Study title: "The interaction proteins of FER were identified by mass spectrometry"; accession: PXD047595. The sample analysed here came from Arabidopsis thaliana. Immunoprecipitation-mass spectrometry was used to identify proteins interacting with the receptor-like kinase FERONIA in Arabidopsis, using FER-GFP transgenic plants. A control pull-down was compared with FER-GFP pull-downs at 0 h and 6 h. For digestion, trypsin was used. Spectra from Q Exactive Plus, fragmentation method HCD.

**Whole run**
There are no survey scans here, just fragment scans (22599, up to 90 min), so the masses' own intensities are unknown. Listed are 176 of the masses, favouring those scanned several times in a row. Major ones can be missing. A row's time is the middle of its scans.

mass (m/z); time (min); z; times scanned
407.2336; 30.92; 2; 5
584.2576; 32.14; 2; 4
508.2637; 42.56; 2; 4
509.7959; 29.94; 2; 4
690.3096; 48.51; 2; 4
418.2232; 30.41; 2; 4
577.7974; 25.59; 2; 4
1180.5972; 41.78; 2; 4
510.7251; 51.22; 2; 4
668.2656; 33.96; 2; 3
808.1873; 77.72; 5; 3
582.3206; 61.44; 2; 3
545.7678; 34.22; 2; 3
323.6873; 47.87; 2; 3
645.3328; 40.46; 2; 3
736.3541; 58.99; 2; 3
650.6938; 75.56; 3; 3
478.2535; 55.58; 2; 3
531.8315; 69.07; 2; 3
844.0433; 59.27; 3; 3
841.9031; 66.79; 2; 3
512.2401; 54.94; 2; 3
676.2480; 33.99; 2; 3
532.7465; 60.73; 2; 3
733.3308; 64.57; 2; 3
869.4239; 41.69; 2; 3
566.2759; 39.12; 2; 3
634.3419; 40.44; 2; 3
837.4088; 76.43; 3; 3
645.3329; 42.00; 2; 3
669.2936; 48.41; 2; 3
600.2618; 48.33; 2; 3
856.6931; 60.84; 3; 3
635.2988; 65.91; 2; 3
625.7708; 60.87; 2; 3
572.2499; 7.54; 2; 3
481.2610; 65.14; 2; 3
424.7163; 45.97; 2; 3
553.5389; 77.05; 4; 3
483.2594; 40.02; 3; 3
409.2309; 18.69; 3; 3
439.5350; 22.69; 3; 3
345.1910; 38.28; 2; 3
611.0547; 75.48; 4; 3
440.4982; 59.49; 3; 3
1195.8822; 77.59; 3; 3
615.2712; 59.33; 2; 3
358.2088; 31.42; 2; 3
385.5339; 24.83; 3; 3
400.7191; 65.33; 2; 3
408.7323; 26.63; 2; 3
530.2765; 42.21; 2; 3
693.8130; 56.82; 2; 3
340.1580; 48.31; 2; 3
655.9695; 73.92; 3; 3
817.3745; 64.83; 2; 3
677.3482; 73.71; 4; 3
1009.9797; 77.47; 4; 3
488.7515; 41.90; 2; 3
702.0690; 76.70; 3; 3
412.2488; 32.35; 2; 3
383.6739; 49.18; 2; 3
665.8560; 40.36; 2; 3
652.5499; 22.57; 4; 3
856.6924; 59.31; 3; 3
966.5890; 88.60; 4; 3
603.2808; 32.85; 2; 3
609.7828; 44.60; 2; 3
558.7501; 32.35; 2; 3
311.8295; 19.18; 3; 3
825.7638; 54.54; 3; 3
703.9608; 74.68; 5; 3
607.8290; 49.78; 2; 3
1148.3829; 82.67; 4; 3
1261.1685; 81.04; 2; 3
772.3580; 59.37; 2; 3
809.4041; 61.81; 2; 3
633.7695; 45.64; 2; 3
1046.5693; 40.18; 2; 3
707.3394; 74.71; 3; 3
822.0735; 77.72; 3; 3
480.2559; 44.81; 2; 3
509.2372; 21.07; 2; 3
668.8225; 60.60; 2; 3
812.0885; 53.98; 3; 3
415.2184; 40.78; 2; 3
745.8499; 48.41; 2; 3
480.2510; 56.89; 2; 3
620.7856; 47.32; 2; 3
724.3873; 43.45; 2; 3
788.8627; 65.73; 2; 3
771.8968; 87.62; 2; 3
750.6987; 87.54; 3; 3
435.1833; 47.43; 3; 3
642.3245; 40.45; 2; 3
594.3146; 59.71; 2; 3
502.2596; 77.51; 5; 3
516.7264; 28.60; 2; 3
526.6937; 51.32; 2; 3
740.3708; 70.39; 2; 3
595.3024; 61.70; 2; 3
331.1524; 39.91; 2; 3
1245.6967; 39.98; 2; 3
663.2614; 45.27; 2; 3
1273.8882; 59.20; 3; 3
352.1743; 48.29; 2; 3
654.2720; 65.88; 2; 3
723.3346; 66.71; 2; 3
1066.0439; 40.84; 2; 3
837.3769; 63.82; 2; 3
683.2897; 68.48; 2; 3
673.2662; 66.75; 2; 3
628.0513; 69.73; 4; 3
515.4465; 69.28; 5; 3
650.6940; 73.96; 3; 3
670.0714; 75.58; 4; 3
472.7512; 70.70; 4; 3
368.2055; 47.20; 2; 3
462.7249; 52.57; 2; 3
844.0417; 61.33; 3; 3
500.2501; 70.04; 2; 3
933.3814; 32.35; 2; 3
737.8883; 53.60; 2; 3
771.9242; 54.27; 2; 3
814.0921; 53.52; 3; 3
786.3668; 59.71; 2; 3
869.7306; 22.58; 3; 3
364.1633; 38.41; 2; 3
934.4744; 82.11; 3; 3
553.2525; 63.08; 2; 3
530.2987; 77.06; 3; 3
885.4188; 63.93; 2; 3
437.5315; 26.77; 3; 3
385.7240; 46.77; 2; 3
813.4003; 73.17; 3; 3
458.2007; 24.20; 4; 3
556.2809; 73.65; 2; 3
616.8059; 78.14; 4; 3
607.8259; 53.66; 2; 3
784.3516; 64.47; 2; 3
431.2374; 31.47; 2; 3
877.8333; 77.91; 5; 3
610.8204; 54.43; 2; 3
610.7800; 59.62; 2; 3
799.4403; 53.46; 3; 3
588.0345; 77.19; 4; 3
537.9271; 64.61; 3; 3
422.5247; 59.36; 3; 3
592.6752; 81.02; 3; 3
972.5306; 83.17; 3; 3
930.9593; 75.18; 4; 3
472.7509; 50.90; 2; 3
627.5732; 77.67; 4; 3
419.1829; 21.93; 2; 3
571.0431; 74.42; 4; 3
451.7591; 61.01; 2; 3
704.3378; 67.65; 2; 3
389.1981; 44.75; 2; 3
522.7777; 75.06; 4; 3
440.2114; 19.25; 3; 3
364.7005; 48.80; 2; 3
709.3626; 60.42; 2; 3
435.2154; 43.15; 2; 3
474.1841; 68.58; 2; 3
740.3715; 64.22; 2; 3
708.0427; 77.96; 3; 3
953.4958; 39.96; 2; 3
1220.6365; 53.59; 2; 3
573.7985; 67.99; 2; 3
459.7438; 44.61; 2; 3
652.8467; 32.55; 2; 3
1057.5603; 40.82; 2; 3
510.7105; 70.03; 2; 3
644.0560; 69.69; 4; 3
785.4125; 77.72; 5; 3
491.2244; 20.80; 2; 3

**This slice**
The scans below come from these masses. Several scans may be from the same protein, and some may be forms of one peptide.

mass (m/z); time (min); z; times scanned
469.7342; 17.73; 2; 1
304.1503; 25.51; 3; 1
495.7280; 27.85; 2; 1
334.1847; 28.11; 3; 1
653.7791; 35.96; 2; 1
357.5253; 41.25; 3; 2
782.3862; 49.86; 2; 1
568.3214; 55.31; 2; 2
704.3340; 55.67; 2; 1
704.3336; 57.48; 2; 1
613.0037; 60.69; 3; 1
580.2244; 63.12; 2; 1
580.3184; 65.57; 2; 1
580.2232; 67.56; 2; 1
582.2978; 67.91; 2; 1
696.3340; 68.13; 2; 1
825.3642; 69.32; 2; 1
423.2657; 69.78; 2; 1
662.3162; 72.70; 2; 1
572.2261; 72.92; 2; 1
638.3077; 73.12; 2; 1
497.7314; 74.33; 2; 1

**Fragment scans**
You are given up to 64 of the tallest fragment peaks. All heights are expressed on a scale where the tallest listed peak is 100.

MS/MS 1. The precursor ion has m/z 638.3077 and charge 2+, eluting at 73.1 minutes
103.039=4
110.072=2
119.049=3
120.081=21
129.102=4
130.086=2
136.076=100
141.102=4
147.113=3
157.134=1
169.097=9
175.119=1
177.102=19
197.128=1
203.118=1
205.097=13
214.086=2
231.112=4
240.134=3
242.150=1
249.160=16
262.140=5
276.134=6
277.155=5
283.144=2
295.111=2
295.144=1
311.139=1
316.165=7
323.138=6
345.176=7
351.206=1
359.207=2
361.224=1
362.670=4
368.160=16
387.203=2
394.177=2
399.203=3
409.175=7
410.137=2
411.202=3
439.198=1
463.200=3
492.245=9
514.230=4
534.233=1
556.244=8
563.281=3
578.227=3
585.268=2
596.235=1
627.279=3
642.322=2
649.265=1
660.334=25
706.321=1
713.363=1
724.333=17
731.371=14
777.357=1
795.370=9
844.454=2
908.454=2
Assignments: [(120.081, "imm(F)"), (129.102, "y1-H2O"), (130.086, "y1-NH3"), (136.076, "imm(Y)"), (141.102, "internal AP-CO"), (147.113, "y1"), (169.097, "internal AP"), (177.102, "a2"), (205.097, "b2"), (240.134, "internal APA"), (249.160, "internal YI-CO"), (262.140, "y2"), (277.155, "internal YI"), (283.144, "internal FY-CO"), (295.111, "internal FM(ox)"), (311.139, "internal FY"), (316.165, "internal PAF"), (345.176, "y3-CH4SO"), (362.670, "y6^2"), (368.160, "b3"), (387.203, "internal APAF"), (409.175, "y3"), (410.137, "internal FM(ox)D"), (463.200, "internal PAFM(ox)"), (492.245, "y4-CH4SO"), (556.244, "y4"), (563.281, "y5-CH4SO"), (578.227, "internal PAFM(ox)D"), (627.279, "y5"), (660.334, "y6-CH4SO"), (706.321, "y6-H2O"), (724.333, "y6"), (731.371, "y7-CH4SO"), (777.357, "y7-H2O"), (795.370, "y7"), (844.454, "y8-CH4SO"), (908.454, "y8")]
Call: GFYIAPAFM(ox)DK
Chance of being right: 0.99

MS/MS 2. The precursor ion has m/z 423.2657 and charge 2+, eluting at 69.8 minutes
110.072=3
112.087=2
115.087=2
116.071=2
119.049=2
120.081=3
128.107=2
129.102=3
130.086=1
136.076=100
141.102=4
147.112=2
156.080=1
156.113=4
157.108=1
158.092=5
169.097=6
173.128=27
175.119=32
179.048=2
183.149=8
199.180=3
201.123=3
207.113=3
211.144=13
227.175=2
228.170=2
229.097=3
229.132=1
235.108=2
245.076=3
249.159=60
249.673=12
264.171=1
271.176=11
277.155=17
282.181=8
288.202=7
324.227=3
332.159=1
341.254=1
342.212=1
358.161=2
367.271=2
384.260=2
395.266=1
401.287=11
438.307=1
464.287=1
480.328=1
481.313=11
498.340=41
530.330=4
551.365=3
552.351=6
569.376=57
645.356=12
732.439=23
Assignments: [(112.087, "imm(R-NH3)"), (136.076, "imm(Y)"), (141.102, "internal AP-CO"), (157.108, "y1-H2O"), (158.092, "y1-NH3"), (169.097, "internal AP"), (175.119, "y1"), (183.149, "internal PL-CO"), (199.180, "internal LI-CO"), (207.113, "internal YA-CO"), (211.144, "internal PL"), (227.175, "internal LI"), (235.108, "internal YA"), (249.159, "a2"), (249.673, "y4^2"), (271.176, "y2-NH3"), (277.155, "b2"), (282.181, "internal APL"), (288.202, "y2"), (324.227, "internal PLI"), (332.159, "internal YAP"), (384.260, "y3-NH3"), (395.266, "internal APLI"), (401.287, "y3"), (480.328, "y4-H2O"), (481.313, "y4-NH3"), (498.340, "y4"), (552.351, "y5-NH3"), (569.376, "y5"), (732.439, "y6")]
Call: LYAPLIR
Chance of being right: 0.99

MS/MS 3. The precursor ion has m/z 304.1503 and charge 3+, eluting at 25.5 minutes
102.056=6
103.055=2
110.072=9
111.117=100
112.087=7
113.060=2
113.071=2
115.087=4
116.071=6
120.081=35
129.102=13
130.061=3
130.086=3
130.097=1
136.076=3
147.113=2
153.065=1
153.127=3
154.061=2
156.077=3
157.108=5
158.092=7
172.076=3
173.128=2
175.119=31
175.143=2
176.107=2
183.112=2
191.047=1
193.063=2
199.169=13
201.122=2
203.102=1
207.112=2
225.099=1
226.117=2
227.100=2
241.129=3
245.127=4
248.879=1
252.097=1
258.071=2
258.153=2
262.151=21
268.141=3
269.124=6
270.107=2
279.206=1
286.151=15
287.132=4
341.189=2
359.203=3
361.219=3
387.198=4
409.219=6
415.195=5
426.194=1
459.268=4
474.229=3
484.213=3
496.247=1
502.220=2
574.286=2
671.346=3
Assignments: [(102.056, "imm(E)"), (112.087, "imm(R-NH3)"), (120.081, "imm(F)"), (157.108, "y1-H2O"), (158.092, "y1-NH3"), (175.119, "y1"), (245.127, "y2-NH3"), (258.153, "a2"), (262.151, "y2"), (268.141, "b2-H2O"), (269.124, "b2-NH3"), (286.151, "b2"), (387.198, "a3"), (409.219, "y3"), (415.195, "b3"), (474.229, "a4"), (484.213, "b4-H2O"), (496.247, "y4"), (502.220, "b4")]
Call: REESFSR
Chance of being right: 0.98

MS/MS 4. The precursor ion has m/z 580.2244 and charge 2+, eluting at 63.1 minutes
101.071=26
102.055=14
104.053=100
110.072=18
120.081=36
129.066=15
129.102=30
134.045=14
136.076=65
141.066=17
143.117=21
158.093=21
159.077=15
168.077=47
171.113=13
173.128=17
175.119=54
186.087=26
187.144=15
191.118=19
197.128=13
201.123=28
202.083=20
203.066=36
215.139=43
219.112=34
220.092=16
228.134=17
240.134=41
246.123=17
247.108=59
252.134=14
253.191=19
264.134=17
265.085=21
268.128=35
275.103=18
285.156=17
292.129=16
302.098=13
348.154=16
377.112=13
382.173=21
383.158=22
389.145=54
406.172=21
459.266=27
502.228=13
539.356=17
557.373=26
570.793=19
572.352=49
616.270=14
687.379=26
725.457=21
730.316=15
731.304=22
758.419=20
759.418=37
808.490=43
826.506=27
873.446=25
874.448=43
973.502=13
Assignments: [(101.071, "a1"), (104.053, "imm(M)"), (134.045, "y1"), (136.076, "imm(Y)"), (264.134, "a2"), (265.085, "y2"), (275.103, "b2-NH3"), (292.129, "b2"), (377.112, "internal DNM(ox)"), (389.145, "b3-NH3"), (406.172, "b3"), (502.228, "b4-NH3"), (616.270, "b5-H2O"), (730.316, "b6-H2O"), (731.304, "b6-NH3")]
Call: QYNLDNM(ox)MD
Chance of being right: 0.98

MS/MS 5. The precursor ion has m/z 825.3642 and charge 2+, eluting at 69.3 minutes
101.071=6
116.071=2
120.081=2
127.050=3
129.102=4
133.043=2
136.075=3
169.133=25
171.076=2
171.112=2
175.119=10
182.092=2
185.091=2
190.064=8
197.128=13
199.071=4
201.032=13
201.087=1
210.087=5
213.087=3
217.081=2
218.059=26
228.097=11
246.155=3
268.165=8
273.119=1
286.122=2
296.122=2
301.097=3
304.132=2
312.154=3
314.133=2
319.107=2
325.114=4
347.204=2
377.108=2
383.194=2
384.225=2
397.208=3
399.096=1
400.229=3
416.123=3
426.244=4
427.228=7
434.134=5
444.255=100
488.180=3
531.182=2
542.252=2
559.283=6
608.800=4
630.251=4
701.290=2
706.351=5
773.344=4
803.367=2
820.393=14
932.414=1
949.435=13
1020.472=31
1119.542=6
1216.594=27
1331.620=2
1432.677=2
Assignments: [(120.081, "imm(F)"), (133.043, "imm(C(cam))"), (169.133, "internal PV-CO"), (171.112, "internal VA"), (175.119, "y1"), (185.091, "internal DP-CO"), (190.064, "a2"), (197.128, "internal PV"), (199.071, "internal TD-H2O"), (201.087, "internal AE"), (213.087, "internal DP"), (217.081, "internal TD"), (218.059, "b2"), (246.155, "y2"), (268.165, "internal PVA"), (296.122, "internal TDP-H2O"), (301.097, "b3-H2O"), (312.154, "internal DPV"), (314.133, "internal TDP"), (319.107, "b3"), (347.204, "y3"), (383.194, "internal DPVA"), (397.208, "internal PVAE"), (416.123, "b4-H2O"), (426.244, "y4-H2O"), (427.228, "y4-NH3"), (434.134, "b4"), (444.255, "y4"), (531.182, "b5"), (542.252, "y5-NH3"), (559.283, "y5"), (608.800, "y11^2"), (630.251, "b6"), (701.290, "b7"), (706.351, "y6"), (803.367, "y7-NH3"), (820.393, "y7"), (932.414, "y8-NH3"), (949.435, "y8"), (1020.472, "y9"), (1119.542, "y10"), (1216.594, "y11"), (1331.620, "y12"), (1432.677, "y13")]
Call: GC(cam)TDPVAENFDPTAR
Chance of being right: 0.99

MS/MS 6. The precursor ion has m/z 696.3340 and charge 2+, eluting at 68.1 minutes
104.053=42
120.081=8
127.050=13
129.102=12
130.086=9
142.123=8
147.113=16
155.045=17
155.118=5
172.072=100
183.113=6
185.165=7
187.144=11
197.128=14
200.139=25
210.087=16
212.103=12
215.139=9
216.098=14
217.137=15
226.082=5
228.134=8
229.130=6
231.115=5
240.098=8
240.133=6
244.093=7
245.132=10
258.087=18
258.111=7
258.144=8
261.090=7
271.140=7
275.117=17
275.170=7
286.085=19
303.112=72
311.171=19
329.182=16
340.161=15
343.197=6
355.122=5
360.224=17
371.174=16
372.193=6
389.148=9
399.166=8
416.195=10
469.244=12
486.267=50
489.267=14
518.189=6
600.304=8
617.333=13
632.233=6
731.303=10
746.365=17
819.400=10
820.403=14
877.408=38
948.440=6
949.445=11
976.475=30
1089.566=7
Assignments: [(104.053, "imm(M)"), (129.102, "y1-H2O"), (130.086, "y1-NH3"), (147.113, "y1"), (155.045, "b2-NH3"), (172.072, "b2"), (216.098, "internal EN-CO"), (217.137, "internal ML-CO"), (226.082, "internal EN-H2O"), (231.115, "internal VM"), (240.098, "internal EQ-H2O"), (244.093, "internal EN"), (245.132, "internal ML"), (258.111, "internal EQ"), (261.090, "internal ME"), (275.117, "a3"), (286.085, "b3-NH3"), (303.112, "b3"), (343.197, "y3-NH3"), (360.224, "y3"), (389.148, "internal MEQ"), (399.166, "b4-NH3"), (416.195, "b4"), (489.267, "y4"), (518.189, "internal MEQE"), (600.304, "y5-NH3"), (746.365, "y6"), (877.408, "y7"), (976.475, "y8"), (1089.566, "y9")]
Call: GNMLVMEQENVK
Chance of being right: 0.99

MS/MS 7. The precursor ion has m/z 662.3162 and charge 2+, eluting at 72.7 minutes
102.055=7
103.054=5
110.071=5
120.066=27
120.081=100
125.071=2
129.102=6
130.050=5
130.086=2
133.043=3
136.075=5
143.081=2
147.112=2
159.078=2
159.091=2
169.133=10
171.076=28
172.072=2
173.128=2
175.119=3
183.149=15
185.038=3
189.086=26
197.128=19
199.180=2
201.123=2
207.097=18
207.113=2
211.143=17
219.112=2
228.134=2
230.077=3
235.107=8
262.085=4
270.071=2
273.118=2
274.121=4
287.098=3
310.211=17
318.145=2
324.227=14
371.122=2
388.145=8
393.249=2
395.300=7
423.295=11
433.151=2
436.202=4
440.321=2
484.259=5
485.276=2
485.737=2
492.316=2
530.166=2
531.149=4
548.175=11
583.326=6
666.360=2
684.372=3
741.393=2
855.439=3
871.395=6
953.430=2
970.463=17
Assignments: [(102.055, "y1-H2O"), (120.066, "y1"), (120.081, "imm(F)"), (133.043, "imm(C(cam))"), (159.078, "internal TG"), (169.133, "a2"), (172.072, "internal GN"), (183.149, "internal PI-CO"), (189.086, "y2-H2O"), (197.128, "b2"), (207.097, "y2"), (207.113, "internal FS-CO"), (211.143, "internal PI"), (230.077, "internal ND"), (235.107, "internal FS"), (262.085, "internal C(cam)T"), (273.118, "internal TGN"), (274.121, "internal IC(cam)"), (287.098, "internal GND"), (310.211, "b3"), (324.227, "internal PII"), (388.145, "internal TGND"), (395.300, "a4"), (423.295, "b4"), (433.151, "internal C(cam)TGN"), (484.259, "internal PIIC(cam)"), (583.326, "b5"), (666.360, "b6-H2O"), (684.372, "b6"), (741.393, "b7"), (855.439, "b8"), (953.430, "b9-NH3"), (970.463, "b9")]
Call: VPIIC(cam)TGNDFST
Chance of being right: 0.99

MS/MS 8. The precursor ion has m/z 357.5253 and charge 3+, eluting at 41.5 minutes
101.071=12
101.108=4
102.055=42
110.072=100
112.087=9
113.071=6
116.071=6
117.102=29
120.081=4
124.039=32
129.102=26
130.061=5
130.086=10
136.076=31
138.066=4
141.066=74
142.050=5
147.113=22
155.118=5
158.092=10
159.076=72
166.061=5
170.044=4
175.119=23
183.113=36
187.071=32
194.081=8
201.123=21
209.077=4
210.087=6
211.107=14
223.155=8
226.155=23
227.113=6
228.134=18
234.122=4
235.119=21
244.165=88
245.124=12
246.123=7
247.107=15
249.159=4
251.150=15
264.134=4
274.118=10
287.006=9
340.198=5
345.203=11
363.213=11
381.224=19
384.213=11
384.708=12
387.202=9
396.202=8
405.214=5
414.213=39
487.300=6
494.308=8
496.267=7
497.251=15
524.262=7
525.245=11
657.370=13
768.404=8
Assignments: [(101.071, "imm(Q)"), (101.108, "imm(K)"), (102.055, "imm(E)"), (110.072, "imm(H)"), (129.102, "y1-H2O"), (130.086, "y1-NH3"), (136.076, "imm(Y)"), (147.113, "y1"), (159.076, "a2"), (187.071, "b2"), (223.155, "internal LH-CO"), (226.155, "y2-H2O"), (228.134, "internal VQ"), (235.119, "internal HP"), (244.165, "y2"), (251.150, "internal LH"), (363.213, "y3-H2O"), (381.224, "y3"), (384.708, "y6-NH3^2"), (405.214, "internal QYL"), (414.213, "internal YLH"), (494.308, "y4"), (657.370, "y5"), (768.404, "y6-NH3")]
Call: GEVQYLHPK
Chance of being right: 0.99

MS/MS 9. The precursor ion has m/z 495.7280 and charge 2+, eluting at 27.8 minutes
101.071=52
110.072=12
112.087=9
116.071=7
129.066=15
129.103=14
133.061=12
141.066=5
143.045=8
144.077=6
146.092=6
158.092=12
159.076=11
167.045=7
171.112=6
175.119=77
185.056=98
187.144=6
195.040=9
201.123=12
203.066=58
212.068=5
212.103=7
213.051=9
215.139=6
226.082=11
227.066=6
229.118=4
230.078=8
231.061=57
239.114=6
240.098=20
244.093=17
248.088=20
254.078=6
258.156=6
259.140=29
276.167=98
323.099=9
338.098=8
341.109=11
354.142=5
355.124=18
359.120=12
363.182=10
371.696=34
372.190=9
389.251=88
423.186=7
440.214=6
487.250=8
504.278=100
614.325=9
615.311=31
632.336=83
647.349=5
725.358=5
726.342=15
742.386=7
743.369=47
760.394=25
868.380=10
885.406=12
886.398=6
Assignments: [(101.071, "imm(Q)"), (112.087, "imm(R-NH3)"), (158.092, "y1-NH3"), (175.119, "y1"), (187.144, "internal IT-CO"), (201.123, "internal DI-CO"), (203.066, "a2"), (213.051, "b2-H2O"), (215.139, "internal IT"), (229.118, "internal DI"), (231.061, "b2"), (244.093, "internal DQ"), (258.156, "y2-H2O"), (259.140, "y2-NH3"), (276.167, "y2"), (341.109, "b3-H2O"), (359.120, "b3"), (371.696, "y6-H2O^2"), (372.190, "y6-NH3^2"), (389.251, "y3"), (487.250, "y4-NH3"), (504.278, "y4"), (614.325, "y5-H2O"), (615.311, "y5-NH3"), (632.336, "y5"), (742.386, "y6-H2O"), (743.369, "y6-NH3"), (760.394, "y6")]
Call: DDQQDITR
Chance of being right: 0.99

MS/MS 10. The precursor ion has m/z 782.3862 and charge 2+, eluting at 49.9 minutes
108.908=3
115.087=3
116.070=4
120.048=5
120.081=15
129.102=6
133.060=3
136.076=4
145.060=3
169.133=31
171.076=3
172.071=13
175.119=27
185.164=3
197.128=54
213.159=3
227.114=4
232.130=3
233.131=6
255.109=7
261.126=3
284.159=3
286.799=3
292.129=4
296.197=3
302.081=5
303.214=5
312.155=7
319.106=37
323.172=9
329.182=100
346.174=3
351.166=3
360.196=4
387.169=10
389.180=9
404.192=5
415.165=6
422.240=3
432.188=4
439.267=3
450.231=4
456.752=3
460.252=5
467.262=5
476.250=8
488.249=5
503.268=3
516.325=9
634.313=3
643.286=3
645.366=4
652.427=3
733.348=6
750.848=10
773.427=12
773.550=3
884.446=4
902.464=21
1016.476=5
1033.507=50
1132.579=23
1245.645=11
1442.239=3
Assignments: [(172.071, "b2"), (175.119, "y1"), (255.109, "b3-CH4SO"), (302.081, "b3-NH3"), (303.214, "y2"), (319.106, "b3"), (360.196, "internal M(ox)LV"), (415.165, "b4-NH3"), (432.188, "b4"), (467.262, "b5-CH4SO"), (516.325, "y4"), (645.366, "y5"), (773.427, "y6"), (884.446, "y7-H2O"), (902.464, "y7"), (1016.476, "y8-NH3"), (1033.507, "y8"), (1132.579, "y9"), (1245.645, "y10")]
Call: GNM(ox)LVMEQENVKR
Chance of being right: 0.99

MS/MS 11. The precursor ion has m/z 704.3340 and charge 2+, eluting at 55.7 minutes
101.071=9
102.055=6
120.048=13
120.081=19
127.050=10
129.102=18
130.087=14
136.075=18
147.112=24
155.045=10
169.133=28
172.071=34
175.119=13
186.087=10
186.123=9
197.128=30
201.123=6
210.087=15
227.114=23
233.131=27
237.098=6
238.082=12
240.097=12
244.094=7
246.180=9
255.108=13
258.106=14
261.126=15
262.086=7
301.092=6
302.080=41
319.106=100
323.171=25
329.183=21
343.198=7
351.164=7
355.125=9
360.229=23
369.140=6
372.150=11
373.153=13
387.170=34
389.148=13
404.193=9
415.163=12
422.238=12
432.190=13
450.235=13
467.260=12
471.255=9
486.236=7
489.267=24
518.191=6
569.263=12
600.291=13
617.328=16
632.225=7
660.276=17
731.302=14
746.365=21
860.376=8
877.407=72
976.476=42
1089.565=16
Compared with scan 6, the neutral mass is about 16.00 Da heavier. The peaks in common include scan 6's b2, y1, y3, y4, y6, y7, y8 and y9. Moved by the same mass: that scan's b3 to 319.106, b4 to 432.190.
Assignments: [(101.071, "imm(Q)"), (102.055, "imm(E)"), (129.102, "y1-H2O"), (130.087, "y1-NH3"), (147.112, "y1"), (155.045, "b2-NH3"), (172.071, "b2"), (233.131, "internal M(ox)L-CO"), (240.097, "internal EQ-H2O"), (244.094, "internal EN"), (246.180, "y2"), (255.108, "b3-CH4SO"), (258.106, "internal EQ"), (261.126, "internal M(ox)L"), (262.086, "internal NM(ox)"), (301.092, "b3-H2O"), (302.080, "b3-NH3"), (319.106, "b3"), (343.198, "y3-NH3"), (360.229, "y3"), (372.150, "internal QEN"), (389.148, "internal MEQ"), (404.193, "a4"), (415.163, "b4-NH3"), (432.190, "b4"), (467.260, "b5-CH4SO"), (471.255, "y4-H2O"), (489.267, "y4"), (518.191, "internal MEQE"), (600.291, "y5-NH3"), (617.328, "y5"), (746.365, "y6"), (860.376, "y7-NH3"), (877.407, "y7"), (976.476, "y8"), (1089.565, "y9")]
Call: GNM(ox)LVMEQENVK
Chance of being right: 0.99

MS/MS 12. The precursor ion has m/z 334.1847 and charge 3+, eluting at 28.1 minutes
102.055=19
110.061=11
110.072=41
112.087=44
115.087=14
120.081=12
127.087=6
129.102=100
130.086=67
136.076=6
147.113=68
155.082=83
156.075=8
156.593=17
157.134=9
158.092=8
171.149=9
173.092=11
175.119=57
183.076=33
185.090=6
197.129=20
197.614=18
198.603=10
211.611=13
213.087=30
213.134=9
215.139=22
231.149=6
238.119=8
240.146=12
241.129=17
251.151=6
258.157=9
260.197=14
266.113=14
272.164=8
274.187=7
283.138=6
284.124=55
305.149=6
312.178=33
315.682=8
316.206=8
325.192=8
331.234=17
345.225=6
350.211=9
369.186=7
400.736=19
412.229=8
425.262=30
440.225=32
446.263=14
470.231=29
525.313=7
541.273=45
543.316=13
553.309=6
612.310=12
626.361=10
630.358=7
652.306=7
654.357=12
Assignments: [(102.055, "a1"), (112.087, "imm(R-NH3)"), (129.102, "y1-H2O"), (130.086, "y1-NH3"), (147.113, "y1"), (173.092, "a2"), (183.076, "b2-H2O"), (260.197, "y2"), (272.164, "y5^2"), (284.124, "b3-H2O"), (331.234, "y3"), (350.211, "y6^2"), (369.186, "internal RPD"), (400.736, "y7^2"), (440.225, "b4-H2O"), (446.263, "y4"), (543.316, "y5"), (652.306, "b6-H2O")]
Call: EATRPDALK
Chance of being right: 0.99

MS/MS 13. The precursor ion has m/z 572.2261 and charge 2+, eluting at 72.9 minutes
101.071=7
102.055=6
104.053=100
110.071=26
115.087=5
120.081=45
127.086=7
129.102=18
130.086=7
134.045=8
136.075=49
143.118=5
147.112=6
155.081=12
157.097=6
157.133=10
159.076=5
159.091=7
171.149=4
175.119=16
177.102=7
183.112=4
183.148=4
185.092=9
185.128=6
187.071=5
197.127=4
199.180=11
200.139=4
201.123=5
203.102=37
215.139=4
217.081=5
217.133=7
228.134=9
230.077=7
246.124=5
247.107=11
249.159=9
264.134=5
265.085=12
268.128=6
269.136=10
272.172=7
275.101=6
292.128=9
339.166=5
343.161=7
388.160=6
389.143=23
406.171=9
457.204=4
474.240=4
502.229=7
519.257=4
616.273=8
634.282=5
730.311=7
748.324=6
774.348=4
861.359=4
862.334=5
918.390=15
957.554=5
Against scan 4, this peptide measures about 16.00 Da lighter. Recurring here: that scan's b2, b3, y1 and y2.
Assignments: [(101.071, "a1"), (104.053, "imm(M)"), (134.045, "y1"), (136.075, "imm(Y)"), (200.139, "internal NL-CO"), (228.134, "internal NL"), (230.077, "internal DN"), (264.134, "a2"), (265.085, "y2"), (275.101, "b2-NH3"), (292.128, "b2"), (343.161, "internal NLD"), (388.160, "b3-H2O"), (389.143, "b3-NH3"), (406.171, "b3"), (457.204, "internal NLDN"), (502.229, "b4-NH3"), (519.257, "b4"), (616.273, "b5-H2O"), (634.282, "b5"), (730.311, "b6-H2O"), (748.324, "b6"), (861.359, "b7-H2O"), (862.334, "b7-NH3")]
Call: QYNLDNMMD
Chance of being right: 0.99

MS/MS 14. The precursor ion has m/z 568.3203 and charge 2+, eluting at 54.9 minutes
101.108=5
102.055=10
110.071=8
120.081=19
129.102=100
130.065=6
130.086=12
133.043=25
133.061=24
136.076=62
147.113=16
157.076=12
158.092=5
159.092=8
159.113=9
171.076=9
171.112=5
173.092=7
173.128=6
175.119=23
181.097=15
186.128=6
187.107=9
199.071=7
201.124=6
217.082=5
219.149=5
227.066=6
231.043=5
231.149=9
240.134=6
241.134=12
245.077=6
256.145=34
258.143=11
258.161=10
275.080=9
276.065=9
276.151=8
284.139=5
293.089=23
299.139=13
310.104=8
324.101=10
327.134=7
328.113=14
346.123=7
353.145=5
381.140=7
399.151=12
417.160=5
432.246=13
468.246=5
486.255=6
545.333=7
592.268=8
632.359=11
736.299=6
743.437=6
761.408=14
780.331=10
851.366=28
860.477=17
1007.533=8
Assignments: [(101.108, "a1"), (102.055, "imm(E)"), (120.081, "imm(F)"), (129.102, "y1-H2O"), (130.086, "y1-NH3"), (147.113, "y1"), (258.143, "y2-H2O"), (258.161, "b2-H2O"), (276.151, "y2"), (432.246, "y4"), (486.255, "b9-H2O^2"), (545.333, "y5"), (632.359, "y6"), (761.408, "b7"), (860.477, "b8"), (1007.533, "y9")]
Call: KFVESLGVEK
Chance of being right: 0.99

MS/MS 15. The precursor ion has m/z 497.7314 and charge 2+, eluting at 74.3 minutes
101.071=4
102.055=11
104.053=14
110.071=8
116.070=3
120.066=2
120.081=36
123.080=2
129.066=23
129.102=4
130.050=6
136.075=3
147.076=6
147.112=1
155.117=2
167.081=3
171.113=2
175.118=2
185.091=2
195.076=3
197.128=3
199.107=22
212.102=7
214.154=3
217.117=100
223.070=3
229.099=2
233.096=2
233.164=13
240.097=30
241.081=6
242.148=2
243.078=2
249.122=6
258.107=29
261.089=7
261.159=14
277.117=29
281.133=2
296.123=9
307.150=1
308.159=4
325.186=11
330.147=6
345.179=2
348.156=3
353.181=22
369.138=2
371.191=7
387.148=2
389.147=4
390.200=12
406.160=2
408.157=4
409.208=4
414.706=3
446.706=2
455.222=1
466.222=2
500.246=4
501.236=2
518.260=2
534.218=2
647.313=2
Assignments: [(101.071, "imm(Q)"), (102.055, "a1"), (104.053, "imm(M)"), (120.066, "y1"), (120.081, "imm(F)"), (199.107, "y2-H2O"), (214.154, "internal QI-CO"), (217.117, "y2"), (229.099, "internal MP"), (233.096, "internal EM-CO"), (233.164, "internal IF-CO"), (240.097, "b2-H2O"), (241.081, "b2-NH3"), (242.148, "internal QI"), (243.078, "internal EM-H2O"), (249.122, "internal FE-CO"), (258.107, "b2"), (261.089, "internal EM"), (261.159, "internal IF"), (277.117, "internal FE"), (330.147, "y3-H2O"), (348.156, "y3"), (353.181, "b3-H2O"), (371.191, "b3"), (390.200, "internal IFE"), (408.157, "internal FEM"), (500.246, "b4-H2O"), (501.236, "b4-NH3"), (518.260, "b4"), (647.313, "b5")]
Call: EQIFEMPT
Chance of being right: 0.99

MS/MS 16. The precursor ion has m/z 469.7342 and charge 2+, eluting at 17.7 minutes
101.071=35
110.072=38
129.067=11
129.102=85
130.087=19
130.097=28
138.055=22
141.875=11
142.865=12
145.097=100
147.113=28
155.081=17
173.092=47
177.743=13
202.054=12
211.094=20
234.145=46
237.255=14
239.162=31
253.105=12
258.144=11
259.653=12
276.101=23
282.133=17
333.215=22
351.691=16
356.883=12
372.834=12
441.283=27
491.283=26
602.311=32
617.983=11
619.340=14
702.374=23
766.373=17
Assignments: [(101.071, "imm(Q)"), (129.102, "y1-H2O"), (130.087, "y1-NH3"), (145.097, "a2"), (147.113, "y1"), (155.081, "b2-H2O"), (173.092, "b2"), (234.145, "y2"), (258.144, "internal SAV"), (276.101, "internal M(ox)Q"), (333.215, "y3"), (491.283, "y5"), (602.311, "y6-NH3"), (619.340, "y6"), (766.373, "y7")]
Call: TAM(ox)QSAVSK
Chance of being right: 0.99

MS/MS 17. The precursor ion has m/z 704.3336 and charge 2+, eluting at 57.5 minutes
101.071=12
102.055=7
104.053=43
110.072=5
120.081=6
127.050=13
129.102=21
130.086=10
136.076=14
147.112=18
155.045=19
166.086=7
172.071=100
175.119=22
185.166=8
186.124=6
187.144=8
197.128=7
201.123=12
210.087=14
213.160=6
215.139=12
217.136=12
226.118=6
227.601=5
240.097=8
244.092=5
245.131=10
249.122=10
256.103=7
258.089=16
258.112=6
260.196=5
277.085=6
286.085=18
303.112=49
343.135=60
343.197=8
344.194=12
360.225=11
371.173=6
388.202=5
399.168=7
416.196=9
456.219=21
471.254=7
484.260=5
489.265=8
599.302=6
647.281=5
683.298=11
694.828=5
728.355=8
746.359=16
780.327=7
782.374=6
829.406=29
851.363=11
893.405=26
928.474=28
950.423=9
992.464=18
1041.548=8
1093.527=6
Same precursor as scan 11, but 2 min later. A modification may sit on another residue here, which would move the fragments between the two sites. Shared peaks include that scan's b2, y1, y3 and y4.
Assignments: [(101.071, "imm(Q)"), (102.055, "imm(E)"), (104.053, "imm(M)"), (129.102, "y1-H2O"), (130.086, "y1-NH3"), (147.112, "y1"), (155.045, "b2-NH3"), (172.071, "b2"), (185.166, "internal LV-CO"), (213.160, "internal LV"), (217.136, "internal ML-CO"), (244.092, "internal EN"), (245.131, "internal ML"), (277.085, "internal M(ox)E"), (286.085, "b3-NH3"), (303.112, "b3"), (343.197, "y3-NH3"), (360.225, "y3"), (388.202, "a4"), (399.168, "b4-NH3"), (416.196, "b4"), (471.254, "y4-H2O"), (489.265, "y4"), (728.355, "y6-H2O"), (829.406, "y7-CH4SO"), (893.405, "y7"), (928.474, "y8-CH4SO"), (992.464, "y8")]
Call: GNMLVM(ox)EQENVK
Chance of being right: 0.99

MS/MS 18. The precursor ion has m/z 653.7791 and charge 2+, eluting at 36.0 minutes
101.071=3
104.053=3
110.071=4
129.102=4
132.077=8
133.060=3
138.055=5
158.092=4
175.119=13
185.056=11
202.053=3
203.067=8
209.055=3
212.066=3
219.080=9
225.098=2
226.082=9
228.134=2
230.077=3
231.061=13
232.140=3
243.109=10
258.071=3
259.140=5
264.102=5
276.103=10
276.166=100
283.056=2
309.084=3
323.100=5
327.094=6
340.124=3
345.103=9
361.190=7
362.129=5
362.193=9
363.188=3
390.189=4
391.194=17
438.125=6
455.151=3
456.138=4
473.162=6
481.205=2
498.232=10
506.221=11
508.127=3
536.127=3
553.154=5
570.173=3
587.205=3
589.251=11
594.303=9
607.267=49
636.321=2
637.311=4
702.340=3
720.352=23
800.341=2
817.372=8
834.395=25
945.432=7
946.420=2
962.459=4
Assignments: [(101.071, "imm(Q)"), (158.092, "y1-NH3"), (175.119, "y1"), (203.067, "a2"), (228.134, "internal NI"), (230.077, "internal DN"), (231.061, "b2"), (243.109, "internal NQ"), (259.140, "y2-NH3"), (276.166, "y2"), (327.094, "b3-H2O"), (345.103, "b3"), (391.194, "y3"), (455.151, "b4-H2O"), (456.138, "b4-NH3"), (473.162, "b4"), (506.221, "y4"), (587.205, "b5"), (589.251, "y5-H2O"), (607.267, "y5"), (702.340, "y6-H2O"), (720.352, "y6"), (817.372, "y7-NH3"), (834.395, "y7"), (945.432, "y8-NH3"), (962.459, "y8")]
Call: DDNQNITDDTR
Chance of being right: 0.99

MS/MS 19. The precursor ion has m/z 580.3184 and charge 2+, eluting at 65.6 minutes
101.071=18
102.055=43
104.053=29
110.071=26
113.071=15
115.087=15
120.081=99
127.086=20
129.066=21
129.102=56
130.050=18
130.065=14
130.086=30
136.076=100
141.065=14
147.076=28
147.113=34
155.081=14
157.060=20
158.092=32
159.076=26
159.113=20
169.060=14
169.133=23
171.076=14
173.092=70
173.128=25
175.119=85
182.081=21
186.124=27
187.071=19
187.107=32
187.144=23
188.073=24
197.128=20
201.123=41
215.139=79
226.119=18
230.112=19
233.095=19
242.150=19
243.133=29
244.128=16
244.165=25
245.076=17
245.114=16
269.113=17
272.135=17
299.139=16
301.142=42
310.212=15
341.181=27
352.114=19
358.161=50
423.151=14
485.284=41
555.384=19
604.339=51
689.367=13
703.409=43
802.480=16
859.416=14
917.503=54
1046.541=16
Assignments: [(102.055, "imm(E)"), (158.092, "y1-NH3"), (175.119, "y1"), (215.139, "a2"), (243.133, "b2"), (272.135, "y2-NH3"), (358.161, "b3"), (485.284, "y4-H2O"), (604.339, "y5"), (703.409, "y6"), (802.480, "y7"), (917.503, "y8"), (1046.541, "y9")]
Call: IEDVVTTLNR
Chance of being right: 0.99

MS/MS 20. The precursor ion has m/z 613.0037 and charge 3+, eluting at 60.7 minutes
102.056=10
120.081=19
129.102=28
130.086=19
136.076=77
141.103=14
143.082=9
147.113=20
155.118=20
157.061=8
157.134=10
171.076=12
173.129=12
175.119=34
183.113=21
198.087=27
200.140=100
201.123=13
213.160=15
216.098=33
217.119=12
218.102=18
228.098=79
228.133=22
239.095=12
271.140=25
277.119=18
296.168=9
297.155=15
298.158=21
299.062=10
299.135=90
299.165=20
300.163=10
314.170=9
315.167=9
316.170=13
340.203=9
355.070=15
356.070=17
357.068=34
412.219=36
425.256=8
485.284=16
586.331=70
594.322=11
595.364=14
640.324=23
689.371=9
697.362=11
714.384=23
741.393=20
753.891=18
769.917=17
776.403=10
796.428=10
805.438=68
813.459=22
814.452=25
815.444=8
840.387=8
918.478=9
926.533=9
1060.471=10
Assignments: [(102.056, "imm(E)"), (129.102, "y1-H2O"), (130.086, "y1-NH3"), (147.113, "y1"), (200.140, "a2"), (228.133, "b2"), (753.891, "b14^2"), (769.917, "y14^2"), (796.428, "y15-H2O^2"), (805.438, "y15^2")]
Call: NIAIGRPDEATRPDALK
Chance of being right: 0.90

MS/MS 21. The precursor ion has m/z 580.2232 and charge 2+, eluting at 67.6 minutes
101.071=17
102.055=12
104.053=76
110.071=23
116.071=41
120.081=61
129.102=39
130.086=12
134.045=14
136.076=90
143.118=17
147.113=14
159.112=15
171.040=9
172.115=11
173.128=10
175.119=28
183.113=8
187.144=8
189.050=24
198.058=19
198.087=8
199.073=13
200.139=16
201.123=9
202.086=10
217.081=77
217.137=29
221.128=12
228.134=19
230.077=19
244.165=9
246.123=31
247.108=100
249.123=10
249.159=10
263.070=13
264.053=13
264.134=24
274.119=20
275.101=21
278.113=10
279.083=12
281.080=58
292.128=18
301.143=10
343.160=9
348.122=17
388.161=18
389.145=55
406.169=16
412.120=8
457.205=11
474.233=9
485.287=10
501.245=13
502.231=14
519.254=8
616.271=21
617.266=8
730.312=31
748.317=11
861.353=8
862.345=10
The same precursor as scan 4, but 4 min later. A modification may sit on another residue here, which would move the fragments between the two sites. The peaks in common include that scan's b2, b3 and y1.
Assignments: [(101.071, "a1"), (104.053, "imm(M)"), (134.045, "y1"), (136.076, "imm(Y)"), (200.139, "internal NL-CO"), (217.081, "y2-CH4SO"), (228.134, "internal NL"), (230.077, "internal DN"), (263.070, "y2-H2O"), (264.134, "a2"), (274.119, "b2-H2O"), (275.101, "b2-NH3"), (278.113, "internal YN"), (279.083, "internal MM(ox)"), (281.080, "y2"), (292.128, "b2"), (343.160, "internal NLD"), (348.122, "y3-CH4SO"), (388.161, "b3-H2O"), (389.145, "b3-NH3"), (406.169, "b3"), (412.120, "y3"), (457.205, "internal NLDN"), (501.245, "b4-H2O"), (502.231, "b4-NH3"), (519.254, "b4"), (616.271, "b5-H2O"), (730.312, "b6-H2O"), (748.317, "b6"), (861.353, "b7-H2O"), (862.345, "b7-NH3")]
Call: QYNLDNMM(ox)D
Chance of being right: 0.99

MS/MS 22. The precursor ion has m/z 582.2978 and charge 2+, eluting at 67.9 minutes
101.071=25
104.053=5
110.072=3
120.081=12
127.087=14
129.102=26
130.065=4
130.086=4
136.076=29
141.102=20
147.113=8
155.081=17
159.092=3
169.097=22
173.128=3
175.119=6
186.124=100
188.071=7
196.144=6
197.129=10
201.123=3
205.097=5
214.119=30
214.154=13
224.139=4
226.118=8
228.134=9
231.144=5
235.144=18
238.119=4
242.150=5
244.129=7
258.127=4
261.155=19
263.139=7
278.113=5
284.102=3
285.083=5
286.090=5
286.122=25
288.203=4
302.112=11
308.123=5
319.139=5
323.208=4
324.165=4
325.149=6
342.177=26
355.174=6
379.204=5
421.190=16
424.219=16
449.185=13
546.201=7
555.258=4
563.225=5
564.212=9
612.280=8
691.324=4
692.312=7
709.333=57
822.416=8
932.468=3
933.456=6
Assignments: [(101.071, "imm(Q)"), (104.053, "imm(M)"), (127.087, "internal PG-CO"), (129.102, "y1-H2O"), (130.086, "y1-NH3"), (136.076, "imm(Y)"), (147.113, "y1"), (155.081, "internal PG"), (186.124, "a2"), (214.119, "b2"), (214.154, "internal QL-CO"), (228.134, "internal VQ"), (242.150, "internal QL"), (244.129, "y2-NH3"), (261.155, "y2"), (278.113, "internal YN"), (286.122, "internal PGM"), (324.165, "b3-H2O"), (325.149, "b3-NH3"), (342.177, "b3"), (355.174, "y6^2"), (424.219, "y3"), (449.185, "internal PGMY"), (555.258, "y4"), (563.225, "internal PGMYN"), (612.280, "y5"), (692.312, "y6-NH3"), (709.333, "y6"), (822.416, "y7"), (933.456, "y8-NH3")]
Call: NVQLPGMYNK
Chance of being right: 0.99

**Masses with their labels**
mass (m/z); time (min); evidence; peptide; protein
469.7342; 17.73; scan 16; TAM(ox)QSAVSK; LTA2
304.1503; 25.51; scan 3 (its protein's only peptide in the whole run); REESFSR; CP29A (rests on one peptide)
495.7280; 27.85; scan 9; DDQQDITR; RCA
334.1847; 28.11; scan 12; EATRPDALK; TIP1-1
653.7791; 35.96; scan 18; DDNQNITDDTR; At1g56190
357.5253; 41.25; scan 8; GEVQYLHPK; psaD1 (or a close relative)
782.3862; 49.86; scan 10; GNM(ox)LVMEQENVKR; RCA
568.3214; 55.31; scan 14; KFVESLGVEK; RCA
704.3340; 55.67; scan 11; GNM(ox)LVMEQENVK; RCA
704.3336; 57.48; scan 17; GNMLVM(ox)EQENVK; RCA
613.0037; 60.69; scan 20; NIAIGRPDEATRPDALK; TIP1-1
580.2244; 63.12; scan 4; QYNLDNM(ox)MD; RCA
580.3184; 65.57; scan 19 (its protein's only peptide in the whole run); IEDVVTTLNR; GDPDL1 (rests on one peptide)
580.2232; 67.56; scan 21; QYNLDNMM(ox)D; RCA
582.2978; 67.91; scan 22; NVQLPGMYNK; RCA
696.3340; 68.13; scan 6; GNMLVMEQENVK; RCA
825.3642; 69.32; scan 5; GC(cam)TDPVAENFDPTAR; RCA
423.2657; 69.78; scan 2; LYAPLIR; RCA
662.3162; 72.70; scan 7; VPIIC(cam)TGNDFST; RCA
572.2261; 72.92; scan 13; QYNLDNMMD; RCA
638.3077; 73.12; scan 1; GFYIAPAFM(ox)DK; RCA
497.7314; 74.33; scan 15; EQIFEMPT; psaD1 (or a close relative)

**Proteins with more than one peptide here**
- Scans 1, 2, 4, 5, 6, 7, 9, 10, 11, 13, 14, 17, 21 and 22: 10 peptides of Ribulose bisphosphate carboxylase/oxygenase activase, chloroplastic (RCA, P10896). These scans cover residues 80-87, 121-140, 263-272, 278-296, 359-368, 397-409 and 450-464 of its 474 residues.
- Scans 8 and 15: 2 peptides of Photosystem I reaction center subunit II-1, chloroplastic (psaD1, Q9S7H1). These scans cover residues 107-114 and 159-167 of its 208 residues. Each could also come from a close relative.
- Scans 12 and 20: 2 peptides of Aquaporin TIP1-1 (TIP1-1, P25818). These scans cover residues 5-21 of its 251 residues.